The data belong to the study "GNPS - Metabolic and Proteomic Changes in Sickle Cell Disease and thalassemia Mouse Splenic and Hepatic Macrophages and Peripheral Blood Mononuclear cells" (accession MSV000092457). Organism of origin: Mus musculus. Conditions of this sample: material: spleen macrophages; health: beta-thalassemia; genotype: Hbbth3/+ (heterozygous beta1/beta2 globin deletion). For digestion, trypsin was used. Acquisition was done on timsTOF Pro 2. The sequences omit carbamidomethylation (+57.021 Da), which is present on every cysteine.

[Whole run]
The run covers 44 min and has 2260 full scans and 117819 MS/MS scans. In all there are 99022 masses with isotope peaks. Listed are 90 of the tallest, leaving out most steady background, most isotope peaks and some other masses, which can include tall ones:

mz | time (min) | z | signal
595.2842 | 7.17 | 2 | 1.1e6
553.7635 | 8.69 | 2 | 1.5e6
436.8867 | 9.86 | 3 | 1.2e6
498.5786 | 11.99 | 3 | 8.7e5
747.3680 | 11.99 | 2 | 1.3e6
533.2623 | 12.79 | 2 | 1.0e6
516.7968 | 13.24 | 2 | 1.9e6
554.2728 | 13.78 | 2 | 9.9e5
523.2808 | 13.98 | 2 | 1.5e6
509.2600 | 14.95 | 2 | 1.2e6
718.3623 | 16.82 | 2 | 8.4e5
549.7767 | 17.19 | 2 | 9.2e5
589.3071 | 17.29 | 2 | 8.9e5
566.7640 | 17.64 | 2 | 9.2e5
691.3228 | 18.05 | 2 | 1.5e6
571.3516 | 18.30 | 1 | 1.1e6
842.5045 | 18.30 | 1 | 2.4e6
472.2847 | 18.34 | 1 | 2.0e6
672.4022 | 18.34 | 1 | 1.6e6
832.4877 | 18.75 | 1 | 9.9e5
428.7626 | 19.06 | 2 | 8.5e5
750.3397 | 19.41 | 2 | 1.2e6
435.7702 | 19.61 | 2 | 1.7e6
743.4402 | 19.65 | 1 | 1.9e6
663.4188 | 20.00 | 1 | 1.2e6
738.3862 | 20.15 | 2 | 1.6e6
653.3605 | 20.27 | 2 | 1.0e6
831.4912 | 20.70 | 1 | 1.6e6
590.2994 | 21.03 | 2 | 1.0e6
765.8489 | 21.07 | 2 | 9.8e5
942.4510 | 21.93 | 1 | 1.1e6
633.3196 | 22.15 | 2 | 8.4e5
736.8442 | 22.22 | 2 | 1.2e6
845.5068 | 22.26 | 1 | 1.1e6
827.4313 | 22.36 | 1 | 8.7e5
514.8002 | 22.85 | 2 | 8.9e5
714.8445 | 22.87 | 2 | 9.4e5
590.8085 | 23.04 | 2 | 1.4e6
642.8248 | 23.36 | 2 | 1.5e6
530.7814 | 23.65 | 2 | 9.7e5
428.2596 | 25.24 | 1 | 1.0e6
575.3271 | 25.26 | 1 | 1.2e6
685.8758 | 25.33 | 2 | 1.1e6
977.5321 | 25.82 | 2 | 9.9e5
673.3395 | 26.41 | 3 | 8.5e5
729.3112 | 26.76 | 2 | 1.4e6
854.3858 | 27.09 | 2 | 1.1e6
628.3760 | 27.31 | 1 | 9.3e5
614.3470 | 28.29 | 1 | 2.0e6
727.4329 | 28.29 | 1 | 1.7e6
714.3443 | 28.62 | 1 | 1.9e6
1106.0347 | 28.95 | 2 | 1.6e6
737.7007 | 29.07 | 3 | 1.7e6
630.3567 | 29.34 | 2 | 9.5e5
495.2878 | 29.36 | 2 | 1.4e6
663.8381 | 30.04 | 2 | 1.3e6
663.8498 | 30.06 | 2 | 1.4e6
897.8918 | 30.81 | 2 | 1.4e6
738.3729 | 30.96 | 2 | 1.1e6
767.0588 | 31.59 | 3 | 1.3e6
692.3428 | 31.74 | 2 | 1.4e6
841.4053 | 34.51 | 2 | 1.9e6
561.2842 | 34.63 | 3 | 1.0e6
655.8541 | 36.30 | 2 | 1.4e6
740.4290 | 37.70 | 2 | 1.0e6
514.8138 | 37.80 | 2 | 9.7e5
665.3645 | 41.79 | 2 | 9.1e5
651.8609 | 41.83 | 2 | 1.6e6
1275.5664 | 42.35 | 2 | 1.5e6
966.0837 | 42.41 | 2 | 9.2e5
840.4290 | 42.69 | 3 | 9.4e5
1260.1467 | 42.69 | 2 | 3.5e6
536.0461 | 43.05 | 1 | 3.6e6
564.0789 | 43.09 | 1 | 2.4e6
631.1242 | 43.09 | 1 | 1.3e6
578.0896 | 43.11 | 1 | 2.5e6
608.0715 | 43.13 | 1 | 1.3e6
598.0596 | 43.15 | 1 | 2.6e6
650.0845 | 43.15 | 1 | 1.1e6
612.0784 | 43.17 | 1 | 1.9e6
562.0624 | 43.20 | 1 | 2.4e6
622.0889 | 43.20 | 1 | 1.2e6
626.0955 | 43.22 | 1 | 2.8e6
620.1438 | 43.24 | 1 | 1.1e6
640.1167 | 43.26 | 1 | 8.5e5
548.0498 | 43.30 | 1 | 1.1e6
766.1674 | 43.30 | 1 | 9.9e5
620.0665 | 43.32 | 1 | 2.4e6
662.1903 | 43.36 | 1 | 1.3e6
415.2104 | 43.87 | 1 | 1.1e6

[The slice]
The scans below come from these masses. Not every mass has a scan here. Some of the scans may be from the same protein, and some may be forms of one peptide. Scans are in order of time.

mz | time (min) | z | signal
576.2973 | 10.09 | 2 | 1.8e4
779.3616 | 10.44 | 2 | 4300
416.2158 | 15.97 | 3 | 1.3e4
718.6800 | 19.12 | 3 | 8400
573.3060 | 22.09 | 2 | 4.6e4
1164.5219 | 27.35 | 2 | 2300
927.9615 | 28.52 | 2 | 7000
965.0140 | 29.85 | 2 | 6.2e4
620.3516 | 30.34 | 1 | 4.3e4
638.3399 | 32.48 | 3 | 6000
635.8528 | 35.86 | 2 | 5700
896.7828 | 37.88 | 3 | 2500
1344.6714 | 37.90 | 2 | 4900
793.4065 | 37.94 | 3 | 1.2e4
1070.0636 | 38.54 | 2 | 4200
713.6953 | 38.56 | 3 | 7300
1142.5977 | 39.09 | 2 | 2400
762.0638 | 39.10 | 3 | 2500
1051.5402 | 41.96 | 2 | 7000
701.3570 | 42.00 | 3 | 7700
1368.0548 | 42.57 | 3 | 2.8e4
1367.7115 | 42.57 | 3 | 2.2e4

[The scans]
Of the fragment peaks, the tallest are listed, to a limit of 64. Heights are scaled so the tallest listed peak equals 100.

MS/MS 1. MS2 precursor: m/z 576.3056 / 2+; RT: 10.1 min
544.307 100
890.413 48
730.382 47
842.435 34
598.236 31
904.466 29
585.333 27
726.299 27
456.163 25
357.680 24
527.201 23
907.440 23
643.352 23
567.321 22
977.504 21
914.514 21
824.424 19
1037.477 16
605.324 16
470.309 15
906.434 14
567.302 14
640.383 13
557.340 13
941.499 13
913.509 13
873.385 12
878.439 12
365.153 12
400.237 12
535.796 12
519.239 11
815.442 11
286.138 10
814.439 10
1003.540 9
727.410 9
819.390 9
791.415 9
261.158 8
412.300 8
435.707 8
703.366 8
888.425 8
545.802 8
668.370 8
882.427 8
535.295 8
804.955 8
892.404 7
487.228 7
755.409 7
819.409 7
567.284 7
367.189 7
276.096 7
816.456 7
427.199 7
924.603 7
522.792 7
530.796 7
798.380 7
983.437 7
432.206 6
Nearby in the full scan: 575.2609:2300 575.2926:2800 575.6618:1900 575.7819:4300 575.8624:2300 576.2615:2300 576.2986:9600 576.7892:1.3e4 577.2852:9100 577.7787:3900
Likeliest peptide: RIEVSM[Oxidation]SSVK (confidence 90%)
Source protein: Galectin-3-binding protein (Lgals3bp, Q07797)
What each peak is:
mz,ion
544.307,prec-CH4SO++
842.435,b8-CH4SO
585.333,b5
357.680,b6-H2O++
567.321,b5-H2O
977.504,y9-H2O
906.434,b8
567.302,prec-H2O++
557.340,a5
878.439,a8
791.415,a7
888.425,b8-H2O
668.370,b6-CH4SO
882.427,y8
755.409,b7-CH4SO
819.409,b7
567.284,y5
Probably co-isolated: HGTCAAQVDALNSEKK, 3+, precursor 576.95. Ions: b5 527.201, y5 605.324, b7 726.299, y9 1003.540

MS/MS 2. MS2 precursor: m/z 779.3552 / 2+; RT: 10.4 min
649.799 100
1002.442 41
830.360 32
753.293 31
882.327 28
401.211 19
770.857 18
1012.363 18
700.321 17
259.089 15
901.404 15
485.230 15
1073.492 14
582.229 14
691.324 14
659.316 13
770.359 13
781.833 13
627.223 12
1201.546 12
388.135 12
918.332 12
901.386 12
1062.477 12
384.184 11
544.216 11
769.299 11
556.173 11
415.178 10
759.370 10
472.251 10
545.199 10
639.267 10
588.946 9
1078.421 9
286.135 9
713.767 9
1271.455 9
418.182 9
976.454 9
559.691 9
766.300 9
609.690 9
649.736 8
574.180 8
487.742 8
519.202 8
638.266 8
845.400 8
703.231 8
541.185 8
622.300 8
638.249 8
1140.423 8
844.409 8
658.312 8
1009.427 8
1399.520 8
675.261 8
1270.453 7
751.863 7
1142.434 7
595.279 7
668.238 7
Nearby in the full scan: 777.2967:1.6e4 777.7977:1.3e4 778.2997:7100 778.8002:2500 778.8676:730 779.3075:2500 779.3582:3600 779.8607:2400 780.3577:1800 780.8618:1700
Likeliest peptide: TGTPGAATAGDGEAPER (confidence 99%)
Source protein: Ras-related protein Rab-37 (Rab37, Q9JKM7)
What each peak is:
mz,ion
649.799,y14++
1002.442,y10
830.360,y8
401.211,y3
770.857,prec-NH3++
700.321,y15++
901.404,y9
485.230,b6
1073.492,y11
691.324,y15-H2O++
770.359,prec-H2O++
1201.546,y13
384.184,y3-NH3
472.251,y4
658.312,y6

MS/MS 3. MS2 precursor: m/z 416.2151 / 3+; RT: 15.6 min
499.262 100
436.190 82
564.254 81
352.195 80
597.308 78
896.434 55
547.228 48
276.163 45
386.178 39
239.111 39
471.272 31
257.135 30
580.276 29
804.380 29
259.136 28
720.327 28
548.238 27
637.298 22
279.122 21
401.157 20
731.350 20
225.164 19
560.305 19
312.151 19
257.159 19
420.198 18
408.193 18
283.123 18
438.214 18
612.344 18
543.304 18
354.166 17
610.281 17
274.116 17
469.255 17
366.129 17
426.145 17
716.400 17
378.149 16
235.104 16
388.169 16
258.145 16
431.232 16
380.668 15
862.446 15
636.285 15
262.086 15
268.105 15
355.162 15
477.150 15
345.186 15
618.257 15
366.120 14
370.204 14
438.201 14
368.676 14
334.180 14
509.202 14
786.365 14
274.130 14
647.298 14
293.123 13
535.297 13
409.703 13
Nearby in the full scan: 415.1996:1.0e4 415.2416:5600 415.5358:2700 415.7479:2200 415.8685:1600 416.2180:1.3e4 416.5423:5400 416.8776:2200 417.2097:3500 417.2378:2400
Likeliest peptide: LTHFLAQCTR (confidence 99%)
Source protein: FH1/FH2 domain-containing protein 1 (Fhod1, Q6P9Q4)
What each peak is:
mz,ion
499.262,b4
436.190,y3
564.254,y4
352.195,b3
547.228,y4-NH3
276.163,y2
386.178,THF internal
259.136,y2-NH3
731.350,y6-NH3
612.344,b5
274.116,y4-NH3++
618.257,y5-NH3
334.180,b3-H2O

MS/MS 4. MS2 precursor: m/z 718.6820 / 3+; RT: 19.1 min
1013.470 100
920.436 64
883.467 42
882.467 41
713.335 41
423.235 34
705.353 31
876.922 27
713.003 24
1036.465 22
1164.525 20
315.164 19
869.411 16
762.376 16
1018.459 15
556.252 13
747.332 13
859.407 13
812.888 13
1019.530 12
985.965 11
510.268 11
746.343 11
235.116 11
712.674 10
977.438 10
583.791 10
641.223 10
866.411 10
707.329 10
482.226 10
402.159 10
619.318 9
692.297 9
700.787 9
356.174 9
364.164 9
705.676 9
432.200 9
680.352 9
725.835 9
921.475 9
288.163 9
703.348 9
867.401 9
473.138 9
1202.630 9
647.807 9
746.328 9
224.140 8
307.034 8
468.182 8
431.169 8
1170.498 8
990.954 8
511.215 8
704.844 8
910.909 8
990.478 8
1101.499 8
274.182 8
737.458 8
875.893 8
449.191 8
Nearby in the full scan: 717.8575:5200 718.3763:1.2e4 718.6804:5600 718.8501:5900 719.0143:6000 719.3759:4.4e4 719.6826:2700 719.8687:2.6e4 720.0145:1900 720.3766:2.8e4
Likeliest peptide: KGESQTDIEITREEDFTR (confidence 99%)
Source protein: T-complex protein 1 subunit gamma (Cct3, P80318)
What each peak is:
mz,ion
1013.470,y17++
920.436,y15++
713.335,prec-NH3+++ M+1
423.235,y3
876.922,y14++
713.003,prec-NH3+++
1036.465,y8-NH3
315.164,b3
762.376,y12++
859.407,b8
812.888,y13++
712.674,prec-H2O+++
583.791,y9++
866.411,b15++
402.159,GESQ internal
746.328,b7
704.844,y11++
990.478,b17++
Probably co-isolated: EAAFHPEVAPDVR, 2+, precursor 719.36. Ions: b5 556.252, y8 882.467, y9 1019.530, b11 1164.525

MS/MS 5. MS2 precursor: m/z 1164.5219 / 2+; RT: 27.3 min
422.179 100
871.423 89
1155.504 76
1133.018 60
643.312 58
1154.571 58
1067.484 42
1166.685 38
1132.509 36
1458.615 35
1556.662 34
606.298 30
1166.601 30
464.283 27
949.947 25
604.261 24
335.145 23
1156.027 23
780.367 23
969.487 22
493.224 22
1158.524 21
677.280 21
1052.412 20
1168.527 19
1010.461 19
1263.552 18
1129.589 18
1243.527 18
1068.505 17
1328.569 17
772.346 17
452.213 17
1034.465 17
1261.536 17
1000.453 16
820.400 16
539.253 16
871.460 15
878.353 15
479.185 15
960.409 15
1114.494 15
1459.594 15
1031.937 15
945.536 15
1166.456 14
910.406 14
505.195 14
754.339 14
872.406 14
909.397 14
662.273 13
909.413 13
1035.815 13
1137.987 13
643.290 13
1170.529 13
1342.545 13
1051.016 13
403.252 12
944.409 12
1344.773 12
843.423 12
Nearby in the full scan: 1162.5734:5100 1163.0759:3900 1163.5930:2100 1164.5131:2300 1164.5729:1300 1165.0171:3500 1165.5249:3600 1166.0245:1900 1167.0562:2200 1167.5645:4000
Likeliest peptide: GPIM[Oxidation]LDEVECTGTESSLASCR (confidence 90%)
Source protein: Galectin-3-binding protein (Lgals3bp, Q07797)
What each peak is:
mz,ion
422.179,y3
871.423,b8
1155.504,prec-H2O++
1133.018,prec-CH4SO++ M+1
643.312,b6
1067.484,y10
1132.509,prec-CH4SO++
1556.662,y14
606.298,y5
335.145,y2
780.367,y7
493.224,y4
1168.527,y11
1010.461,y9
1243.527,b11-H2O
1328.569,y12
772.346,b7
1261.536,b11
1000.453,b9
505.195,M[Oxidation]LDE internal
754.339,b7-H2O
909.413,y8
843.423,a8

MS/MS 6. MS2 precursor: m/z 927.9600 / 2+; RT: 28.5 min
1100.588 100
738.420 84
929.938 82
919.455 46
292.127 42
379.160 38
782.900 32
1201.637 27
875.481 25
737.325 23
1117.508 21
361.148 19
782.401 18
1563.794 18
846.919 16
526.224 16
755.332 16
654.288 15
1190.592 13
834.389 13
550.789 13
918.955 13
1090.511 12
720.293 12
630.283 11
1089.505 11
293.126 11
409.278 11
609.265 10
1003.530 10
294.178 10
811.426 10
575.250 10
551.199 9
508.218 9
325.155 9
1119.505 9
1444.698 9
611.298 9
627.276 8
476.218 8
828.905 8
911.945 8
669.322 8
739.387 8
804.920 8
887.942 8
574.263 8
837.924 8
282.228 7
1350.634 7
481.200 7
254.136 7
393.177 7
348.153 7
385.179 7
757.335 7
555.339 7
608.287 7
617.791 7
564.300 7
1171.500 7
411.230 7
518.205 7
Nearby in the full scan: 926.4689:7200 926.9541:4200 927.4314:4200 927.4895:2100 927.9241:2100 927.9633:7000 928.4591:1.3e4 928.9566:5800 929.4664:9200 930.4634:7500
Likeliest peptide: YQSFQTPQHPSFLFK (confidence 99%)
Source protein: Galectin-3-binding protein (Lgals3bp, Q07797)
What each peak is:
mz,ion
1100.588,y9
738.420,y6
919.455,prec-NH3++
292.127,b2
379.160,b3
782.900,y13++ M+1
1201.637,y10
875.481,y7
737.325,b6-H2O
1117.508,b9
361.148,b3-H2O
782.401,y13++
1563.794,y13
526.224,b4
755.332,b6
654.288,b5
834.389,b7-H2O
550.789,y9++
918.955,prec-H2O++
1090.511,a9 M+1
1089.505,a9
1003.530,y8
294.178,y2
508.218,b4-H2O
837.924,y14-NH3++

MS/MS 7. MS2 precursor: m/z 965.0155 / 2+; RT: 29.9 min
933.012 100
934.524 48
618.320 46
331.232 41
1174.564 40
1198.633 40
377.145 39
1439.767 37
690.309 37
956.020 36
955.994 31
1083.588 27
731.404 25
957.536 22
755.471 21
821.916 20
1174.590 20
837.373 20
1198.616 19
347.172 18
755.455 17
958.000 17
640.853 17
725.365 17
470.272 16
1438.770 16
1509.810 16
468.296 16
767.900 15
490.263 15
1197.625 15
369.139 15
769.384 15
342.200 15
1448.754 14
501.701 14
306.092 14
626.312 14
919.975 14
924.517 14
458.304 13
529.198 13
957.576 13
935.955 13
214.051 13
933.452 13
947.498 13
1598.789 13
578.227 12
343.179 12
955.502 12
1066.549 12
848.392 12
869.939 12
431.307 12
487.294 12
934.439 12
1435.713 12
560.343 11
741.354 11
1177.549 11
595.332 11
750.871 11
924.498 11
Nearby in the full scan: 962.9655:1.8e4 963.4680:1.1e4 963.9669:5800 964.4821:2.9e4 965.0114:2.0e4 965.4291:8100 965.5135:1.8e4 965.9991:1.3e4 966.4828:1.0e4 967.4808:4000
Likeliest peptide: TM[Oxidation]QALEFHTVPVEVLAK (confidence 45%) / SALFAQINQGESITHALK isolated at M+1 (confidence 25%)
Source protein: Galectin-3-binding protein (Lgals3bp, Q07797), if the peptide is right
What each peak is for the leading candidate:
mz,ion
933.012,prec-CH4SO++
331.232,y3
1174.564,b10
377.145,b3
690.309,b6
955.994,prec-H2O++
755.471,y7
837.373,b7
626.312,b6-CH4SO
1598.789,b14
1435.713,b13-CH4SO
741.354,b13-H2O++

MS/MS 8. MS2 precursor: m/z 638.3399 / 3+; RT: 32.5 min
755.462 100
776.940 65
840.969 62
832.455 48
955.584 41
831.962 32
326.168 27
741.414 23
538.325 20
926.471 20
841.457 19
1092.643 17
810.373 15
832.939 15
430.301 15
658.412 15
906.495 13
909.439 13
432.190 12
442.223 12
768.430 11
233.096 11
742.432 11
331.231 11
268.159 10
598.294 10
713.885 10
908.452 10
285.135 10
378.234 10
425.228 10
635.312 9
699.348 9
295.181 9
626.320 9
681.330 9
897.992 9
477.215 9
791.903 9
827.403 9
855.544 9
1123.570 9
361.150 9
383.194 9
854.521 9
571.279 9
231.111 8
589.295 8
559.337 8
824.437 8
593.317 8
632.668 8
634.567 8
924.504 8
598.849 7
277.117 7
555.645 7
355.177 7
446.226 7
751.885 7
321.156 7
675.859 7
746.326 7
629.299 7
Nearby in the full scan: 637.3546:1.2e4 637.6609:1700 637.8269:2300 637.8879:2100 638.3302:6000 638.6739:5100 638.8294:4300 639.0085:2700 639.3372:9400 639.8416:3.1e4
Likeliest peptide: TMQALEFHTVPVEVLAK (confidence 99%)
Source protein: Galectin-3-binding protein (Lgals3bp, Q07797)
What each peak is:
mz,ion
755.462,y7
776.940,y14++
840.969,y15++
832.455,y15-NH3++
955.584,y9
831.962,y15-H2O++
326.168,PVE internal
741.414,y13++
538.325,PVEVL internal
1092.643,y10
430.301,y4
658.412,y6
906.495,y16++
432.190,b4
768.430,y14-NH3++
233.096,b2
331.231,y3
285.135,FH internal
378.234,y7++
897.992,y16-NH3++
791.903,b14++
361.150,b3
854.521,y8
571.279,b10-NH3++
559.337,y5
632.668,prec-NH3+++
277.117,EF internal

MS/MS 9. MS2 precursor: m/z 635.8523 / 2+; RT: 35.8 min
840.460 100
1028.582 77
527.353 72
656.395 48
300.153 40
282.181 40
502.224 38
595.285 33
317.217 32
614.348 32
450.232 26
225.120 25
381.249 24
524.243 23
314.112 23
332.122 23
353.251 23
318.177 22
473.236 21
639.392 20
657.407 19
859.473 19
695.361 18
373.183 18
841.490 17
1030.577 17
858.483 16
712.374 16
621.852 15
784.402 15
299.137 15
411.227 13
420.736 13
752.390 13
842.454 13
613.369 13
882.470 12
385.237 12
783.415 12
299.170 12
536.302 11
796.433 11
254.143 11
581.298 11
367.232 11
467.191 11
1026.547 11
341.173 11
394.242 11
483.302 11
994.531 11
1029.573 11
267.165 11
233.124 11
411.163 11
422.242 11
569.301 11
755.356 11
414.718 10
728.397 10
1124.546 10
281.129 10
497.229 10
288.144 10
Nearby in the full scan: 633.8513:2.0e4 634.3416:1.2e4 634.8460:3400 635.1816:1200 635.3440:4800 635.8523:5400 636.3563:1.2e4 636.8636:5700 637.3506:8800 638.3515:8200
Likeliest peptide: ELGIW[Oxidation]EPLAVK (confidence 90%)
Source protein: T-complex protein 1 subunit gamma (Cct3, P80318)
What each peak is:
mz,ion
840.460,y7-H2O
1028.582,y9
527.353,y5
656.395,y6
300.153,b3
282.181,PLA internal
502.224,GIW[Oxidation]E internal
317.217,y3
225.120,b2-H2O
381.249,PLAV internal
373.183,GIW[Oxidation] internal
858.483,y7
420.736,y7-H2O++

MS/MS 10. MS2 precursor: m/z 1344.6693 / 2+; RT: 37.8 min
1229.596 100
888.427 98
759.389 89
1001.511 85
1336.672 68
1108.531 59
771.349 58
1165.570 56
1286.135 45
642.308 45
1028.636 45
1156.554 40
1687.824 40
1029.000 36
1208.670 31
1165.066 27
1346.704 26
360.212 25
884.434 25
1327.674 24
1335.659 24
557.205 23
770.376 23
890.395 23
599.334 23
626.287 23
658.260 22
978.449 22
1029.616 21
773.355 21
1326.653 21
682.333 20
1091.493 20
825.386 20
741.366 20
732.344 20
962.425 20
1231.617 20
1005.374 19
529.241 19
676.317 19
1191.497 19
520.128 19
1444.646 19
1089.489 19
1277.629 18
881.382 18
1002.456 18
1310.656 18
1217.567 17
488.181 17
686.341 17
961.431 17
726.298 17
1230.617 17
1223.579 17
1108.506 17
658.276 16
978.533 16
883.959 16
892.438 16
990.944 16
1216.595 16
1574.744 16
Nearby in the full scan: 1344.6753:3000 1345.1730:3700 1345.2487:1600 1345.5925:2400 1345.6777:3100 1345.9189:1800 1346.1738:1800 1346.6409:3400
Likeliest peptide: TGVACSVSQAQKDELILEGNDIELV (confidence 90%)
Source protein: Large ribosomal subunit protein uL6 (Rpl9, P51410)
What each peak is:
mz,ion
1229.596,b23++
888.427,y8
759.389,y7
1001.511,y9
1108.531,b21++
1165.570,b22++ M+1
1286.135,b24++
1156.554,b22-NH3++
1687.824,b16
1165.066,b22++
360.212,y3
1335.659,prec-H2O++
890.395,b9
741.366,y7-H2O
1444.646,b14-NH3
1089.489,b11
1277.629,b24-NH3++
961.431,b10
892.438,b17-NH3++
1574.744,b15

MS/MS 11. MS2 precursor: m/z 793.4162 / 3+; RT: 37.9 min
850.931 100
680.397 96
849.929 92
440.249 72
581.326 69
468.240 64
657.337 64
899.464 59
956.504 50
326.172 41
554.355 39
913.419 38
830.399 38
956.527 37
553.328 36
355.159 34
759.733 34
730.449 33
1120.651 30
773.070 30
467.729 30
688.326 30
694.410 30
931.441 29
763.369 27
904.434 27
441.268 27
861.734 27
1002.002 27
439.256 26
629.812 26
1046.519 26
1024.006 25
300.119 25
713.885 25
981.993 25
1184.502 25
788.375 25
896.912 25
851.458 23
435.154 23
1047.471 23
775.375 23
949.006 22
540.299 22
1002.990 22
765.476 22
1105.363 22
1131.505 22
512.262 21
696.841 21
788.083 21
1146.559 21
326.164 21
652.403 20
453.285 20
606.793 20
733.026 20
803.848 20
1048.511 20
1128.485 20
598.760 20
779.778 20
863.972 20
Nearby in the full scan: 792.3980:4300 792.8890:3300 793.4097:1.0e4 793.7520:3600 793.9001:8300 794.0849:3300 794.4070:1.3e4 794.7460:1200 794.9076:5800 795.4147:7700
Likeliest peptide: no reliable match

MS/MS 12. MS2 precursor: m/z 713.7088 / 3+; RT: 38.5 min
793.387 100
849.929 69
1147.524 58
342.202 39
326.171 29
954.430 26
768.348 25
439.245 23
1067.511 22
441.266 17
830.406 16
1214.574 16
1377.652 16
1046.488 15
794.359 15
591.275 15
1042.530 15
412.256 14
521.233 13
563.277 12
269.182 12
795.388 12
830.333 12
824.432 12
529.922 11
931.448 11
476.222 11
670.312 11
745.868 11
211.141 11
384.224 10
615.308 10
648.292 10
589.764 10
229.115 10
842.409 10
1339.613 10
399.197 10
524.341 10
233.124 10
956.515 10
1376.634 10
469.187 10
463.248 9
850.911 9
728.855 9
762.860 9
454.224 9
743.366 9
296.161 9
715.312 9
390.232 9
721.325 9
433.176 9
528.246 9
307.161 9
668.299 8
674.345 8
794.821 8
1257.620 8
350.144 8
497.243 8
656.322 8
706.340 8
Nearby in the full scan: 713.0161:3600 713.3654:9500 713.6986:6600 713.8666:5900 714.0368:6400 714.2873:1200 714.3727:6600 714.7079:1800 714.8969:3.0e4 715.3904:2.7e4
Likeliest peptide: DILVLPLDLTDTSSHEAATK (confidence 99%)
Source protein: Dehydrogenase/reductase SDR family member 7 (Dhrs7, Q9CXR1)
What each peak is:
mz,ion
793.387,y15++
849.929,y16++
1147.524,y11
342.202,b3
326.171,PLD internal
441.266,b4
830.406,y8
1046.488,y10
931.448,y9
229.115,b2
743.366,y7
390.232,y4

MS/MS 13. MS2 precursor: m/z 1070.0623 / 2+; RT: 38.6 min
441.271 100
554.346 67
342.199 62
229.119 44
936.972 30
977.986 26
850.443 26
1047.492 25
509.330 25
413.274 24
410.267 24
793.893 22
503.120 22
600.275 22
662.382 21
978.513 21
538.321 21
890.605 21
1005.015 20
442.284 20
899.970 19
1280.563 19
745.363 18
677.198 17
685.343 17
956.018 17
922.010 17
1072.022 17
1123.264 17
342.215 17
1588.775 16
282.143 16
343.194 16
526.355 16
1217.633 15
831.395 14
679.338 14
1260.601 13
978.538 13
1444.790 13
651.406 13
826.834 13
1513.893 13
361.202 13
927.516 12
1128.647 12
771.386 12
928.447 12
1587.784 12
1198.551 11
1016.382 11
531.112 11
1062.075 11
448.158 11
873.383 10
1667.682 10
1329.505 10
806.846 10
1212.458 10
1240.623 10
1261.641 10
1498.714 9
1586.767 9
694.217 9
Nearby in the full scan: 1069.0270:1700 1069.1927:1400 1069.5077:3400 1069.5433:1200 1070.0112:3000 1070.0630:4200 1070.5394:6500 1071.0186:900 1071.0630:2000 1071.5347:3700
Same neutral mass as scan 12, in a different charge state and at about the same time. Shared peaks include scan 12's b2, b3 and b4.
Likeliest peptide: DILVLPLDLTDTSSHEAATK (confidence 90%)
Source protein: Dehydrogenase/reductase SDR family member 7 (Dhrs7, Q9CXR1)
What each peak is:
mz,ion
441.271,b4
554.346,b5
342.199,b3
229.119,b2
413.274,a4
956.018,y18++
526.355,a5
1260.601,y12
651.406,b6

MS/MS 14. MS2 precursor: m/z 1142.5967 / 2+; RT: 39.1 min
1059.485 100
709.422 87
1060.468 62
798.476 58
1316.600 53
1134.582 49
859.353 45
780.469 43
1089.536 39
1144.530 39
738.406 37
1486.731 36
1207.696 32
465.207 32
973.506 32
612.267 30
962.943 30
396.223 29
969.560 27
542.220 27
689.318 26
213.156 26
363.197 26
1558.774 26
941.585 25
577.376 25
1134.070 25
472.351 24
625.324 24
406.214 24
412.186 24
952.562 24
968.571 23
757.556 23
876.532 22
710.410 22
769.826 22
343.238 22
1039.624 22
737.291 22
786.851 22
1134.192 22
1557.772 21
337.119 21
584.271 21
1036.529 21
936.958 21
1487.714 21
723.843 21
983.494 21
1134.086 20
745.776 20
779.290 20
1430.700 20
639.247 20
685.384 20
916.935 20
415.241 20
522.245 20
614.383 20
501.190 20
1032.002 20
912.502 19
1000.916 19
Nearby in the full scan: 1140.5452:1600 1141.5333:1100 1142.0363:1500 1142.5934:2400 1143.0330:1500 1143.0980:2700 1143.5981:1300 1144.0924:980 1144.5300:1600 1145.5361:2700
Likeliest peptide: IVTVNSIAGIASVSLSSGYCASK (confidence 90%)
Source protein: Dehydrogenase/reductase SDR family member 7 (Dhrs7, Q9CXR1)
What each peak is:
mz,ion
1059.485,y10
709.422,b7-H2O
798.476,b8
1316.600,y13
1134.582,prec-NH3++ M+1
859.353,y8
780.469,b8-H2O
1486.731,y15
1207.696,b13-H2O
465.207,y4
213.156,b2
1558.774,y16 M+1
968.571,b10
710.410,b7-NH3
1039.624,b11
1557.772,y16
1036.529,y21++
1134.086,prec-NH3++

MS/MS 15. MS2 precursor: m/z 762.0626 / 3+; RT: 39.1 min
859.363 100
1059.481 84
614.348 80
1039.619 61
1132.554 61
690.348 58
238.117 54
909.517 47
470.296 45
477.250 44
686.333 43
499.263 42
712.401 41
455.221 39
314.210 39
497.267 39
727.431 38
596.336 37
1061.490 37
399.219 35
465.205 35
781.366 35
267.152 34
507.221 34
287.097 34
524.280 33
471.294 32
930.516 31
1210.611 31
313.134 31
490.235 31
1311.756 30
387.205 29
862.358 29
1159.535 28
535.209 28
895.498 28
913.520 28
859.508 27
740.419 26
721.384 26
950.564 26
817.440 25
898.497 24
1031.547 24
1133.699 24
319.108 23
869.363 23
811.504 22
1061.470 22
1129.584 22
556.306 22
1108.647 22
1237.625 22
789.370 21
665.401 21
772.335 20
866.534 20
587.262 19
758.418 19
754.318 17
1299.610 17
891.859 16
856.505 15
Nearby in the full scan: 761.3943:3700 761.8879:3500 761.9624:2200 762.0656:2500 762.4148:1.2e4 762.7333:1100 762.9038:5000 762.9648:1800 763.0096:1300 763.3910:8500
The same neutral mass as scan 14, in a different charge state and at about the same time. Recurring here: that scan's b11, y4, y8 and y10.
Likeliest peptide: IVTVNSIAGIASVSLSSGYCASK (confidence 90%)
Source protein: Dehydrogenase/reductase SDR family member 7 (Dhrs7, Q9CXR1)
What each peak is:
mz,ion
859.363,y8
1059.481,y10
614.348,b6
1039.619,b11
314.210,b3
727.431,b7
596.336,b6-H2O
465.205,y4
950.564,b10-H2O
319.108,CAS internal
1108.647,b12-H2O
772.335,y7
754.318,y7-H2O
1299.610,y13-NH3

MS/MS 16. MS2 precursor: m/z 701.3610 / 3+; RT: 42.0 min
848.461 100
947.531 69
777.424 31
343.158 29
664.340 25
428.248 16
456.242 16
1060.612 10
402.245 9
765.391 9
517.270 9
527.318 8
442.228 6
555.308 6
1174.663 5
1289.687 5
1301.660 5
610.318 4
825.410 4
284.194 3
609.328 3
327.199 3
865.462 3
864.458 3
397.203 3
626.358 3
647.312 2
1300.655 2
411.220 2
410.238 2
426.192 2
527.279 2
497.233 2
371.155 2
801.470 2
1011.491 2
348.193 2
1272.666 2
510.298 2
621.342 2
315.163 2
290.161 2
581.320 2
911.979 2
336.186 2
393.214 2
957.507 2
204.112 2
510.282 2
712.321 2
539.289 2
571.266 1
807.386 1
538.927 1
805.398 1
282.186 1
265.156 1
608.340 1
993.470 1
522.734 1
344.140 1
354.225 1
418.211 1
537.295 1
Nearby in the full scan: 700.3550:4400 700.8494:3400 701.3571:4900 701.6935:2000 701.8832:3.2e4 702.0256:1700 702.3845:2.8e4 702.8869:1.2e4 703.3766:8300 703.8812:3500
Likeliest peptide: TNPEAQALWQVVGSSVIM[Oxidation]R (confidence 90%)
Source protein: Galectin-3-binding protein (Lgals3bp, Q07797)
What each peak is:
mz,ion
765.391,y7
825.410,b8
865.462,y8 M+1
864.458,y8
1011.491,b9
621.342,y5
712.321,b7
993.470,b9-H2O
418.211,y3-NH3
537.295,y10-H2O++
Probably co-isolated: LDNLVAIFDINR, 2+, precursor 701.89. Ions: b3 343.158, y3 402.245, b4 456.242, y4 517.270, y5 664.340, y6 777.424, y7 848.461, y8 947.531, y9 1060.612, y10 1174.663, y11 1289.687

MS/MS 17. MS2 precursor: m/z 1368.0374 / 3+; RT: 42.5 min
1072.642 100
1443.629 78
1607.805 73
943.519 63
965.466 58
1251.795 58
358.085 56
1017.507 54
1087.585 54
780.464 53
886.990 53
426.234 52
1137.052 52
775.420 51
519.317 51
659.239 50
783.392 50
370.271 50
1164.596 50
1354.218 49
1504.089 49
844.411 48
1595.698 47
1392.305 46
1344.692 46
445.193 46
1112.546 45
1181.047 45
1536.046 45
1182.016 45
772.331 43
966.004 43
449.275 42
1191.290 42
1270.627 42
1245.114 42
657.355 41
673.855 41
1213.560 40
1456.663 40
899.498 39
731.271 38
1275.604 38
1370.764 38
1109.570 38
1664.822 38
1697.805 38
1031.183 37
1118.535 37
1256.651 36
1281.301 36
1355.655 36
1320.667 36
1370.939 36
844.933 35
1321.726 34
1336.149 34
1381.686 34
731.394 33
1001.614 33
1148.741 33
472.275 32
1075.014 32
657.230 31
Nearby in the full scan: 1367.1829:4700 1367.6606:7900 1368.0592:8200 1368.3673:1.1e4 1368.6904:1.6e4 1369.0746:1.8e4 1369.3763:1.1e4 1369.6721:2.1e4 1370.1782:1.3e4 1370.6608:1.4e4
Likeliest peptide: none found

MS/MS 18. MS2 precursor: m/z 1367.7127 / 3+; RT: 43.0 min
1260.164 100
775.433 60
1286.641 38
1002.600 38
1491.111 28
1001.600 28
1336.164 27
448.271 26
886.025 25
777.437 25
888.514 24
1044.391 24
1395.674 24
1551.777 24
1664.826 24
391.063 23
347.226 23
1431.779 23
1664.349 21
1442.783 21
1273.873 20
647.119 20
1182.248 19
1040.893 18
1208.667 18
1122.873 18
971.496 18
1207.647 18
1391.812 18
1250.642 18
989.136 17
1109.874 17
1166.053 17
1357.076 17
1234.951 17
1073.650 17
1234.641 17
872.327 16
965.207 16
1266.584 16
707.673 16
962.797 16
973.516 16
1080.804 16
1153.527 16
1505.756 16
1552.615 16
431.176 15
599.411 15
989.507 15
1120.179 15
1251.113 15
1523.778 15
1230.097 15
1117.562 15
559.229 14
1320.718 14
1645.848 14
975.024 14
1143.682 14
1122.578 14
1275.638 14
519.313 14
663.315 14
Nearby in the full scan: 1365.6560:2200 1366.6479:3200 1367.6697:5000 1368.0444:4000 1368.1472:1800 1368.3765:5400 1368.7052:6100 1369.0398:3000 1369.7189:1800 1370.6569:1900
Likeliest peptide: TGVACSVSQAQKDELILEGNDIELVSNSAALIQQATTVK (confidence 90%)
Source protein: Large ribosomal subunit protein uL6 (Rpl9, P51410)
What each peak is:
mz,ion
775.433,y7
1001.600,y9
448.271,y4
888.514,y8
347.226,y3
1431.779,y14
1442.783,y27++
1207.647,y23++
1320.718,y25++
1143.682,y11
519.313,y5

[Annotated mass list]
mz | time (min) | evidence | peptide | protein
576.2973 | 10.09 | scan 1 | RIEVSM[Oxidation]SSVK | Lgals3bp
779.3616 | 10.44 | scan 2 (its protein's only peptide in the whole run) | TGTPGAATAGDGEAPER | Rab37 (rests on one peptide)
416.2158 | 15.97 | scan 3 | LTHFLAQCTR | Fhod1
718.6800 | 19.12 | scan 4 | KGESQTDIEITREEDFTR | Cct3
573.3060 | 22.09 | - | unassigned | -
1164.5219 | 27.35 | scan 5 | GPIM[Oxidation]LDEVECTGTESSLASCR | Lgals3bp
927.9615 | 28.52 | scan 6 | YQSFQTPQHPSFLFK | Lgals3bp
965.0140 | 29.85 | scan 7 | TM[Oxidation]QALEFHTVPVEVLAK (only a guess) | Lgals3bp, if the peptide is right
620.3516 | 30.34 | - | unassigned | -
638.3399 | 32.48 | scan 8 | TMQALEFHTVPVEVLAK | Lgals3bp
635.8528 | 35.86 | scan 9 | ELGIW[Oxidation]EPLAVK | Cct3
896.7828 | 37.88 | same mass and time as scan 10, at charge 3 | TGVACSVSQAQKDELILEGNDIELV | Rpl9
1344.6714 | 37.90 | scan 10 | TGVACSVSQAQKDELILEGNDIELV | Rpl9
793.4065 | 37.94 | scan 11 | unassigned | -
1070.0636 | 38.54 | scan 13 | DILVLPLDLTDTSSHEAATK | Dhrs7
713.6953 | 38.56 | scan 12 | DILVLPLDLTDTSSHEAATK | Dhrs7
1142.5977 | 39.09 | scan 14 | IVTVNSIAGIASVSLSSGYCASK | Dhrs7
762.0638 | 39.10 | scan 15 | IVTVNSIAGIASVSLSSGYCASK | Dhrs7
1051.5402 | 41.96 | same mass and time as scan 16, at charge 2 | TNPEAQALWQVVGSSVIM[Oxidation]R | Lgals3bp
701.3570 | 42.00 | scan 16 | TNPEAQALWQVVGSSVIM[Oxidation]R | Lgals3bp
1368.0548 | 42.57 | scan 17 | unassigned | -
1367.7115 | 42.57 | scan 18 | TGVACSVSQAQKDELILEGNDIELVSNSAALIQQATTVK | Rpl9

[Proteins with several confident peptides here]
- Scans 1, 5, 6, 8 and 16: 5 peptides of Galectin-3-binding protein (Lgals3bp, Q07797). These scans cover residues 84-104, 178-196, 216-225, 377-393 and 450-464 of its 577 residues. Scan 7 may belong here too.
- Scans 4 and 9: 2 peptides of T-complex protein 1 subunit gamma (Cct3, P80318). These scans cover residues 249-266 and 492-502 of its 545 residues.
- Scans 10 and 18: 2 peptides of Large ribosomal subunit protein uL6 (Rpl9, P51410). These scans cover residues 130-168 of its 192 residues.
- Scans 12, 13, 14 and 15: 2 peptides of Dehydrogenase/reductase SDR family member 7 (Dhrs7, Q9CXR1). These scans cover residues 104-123 and 185-207 of its 338 residues.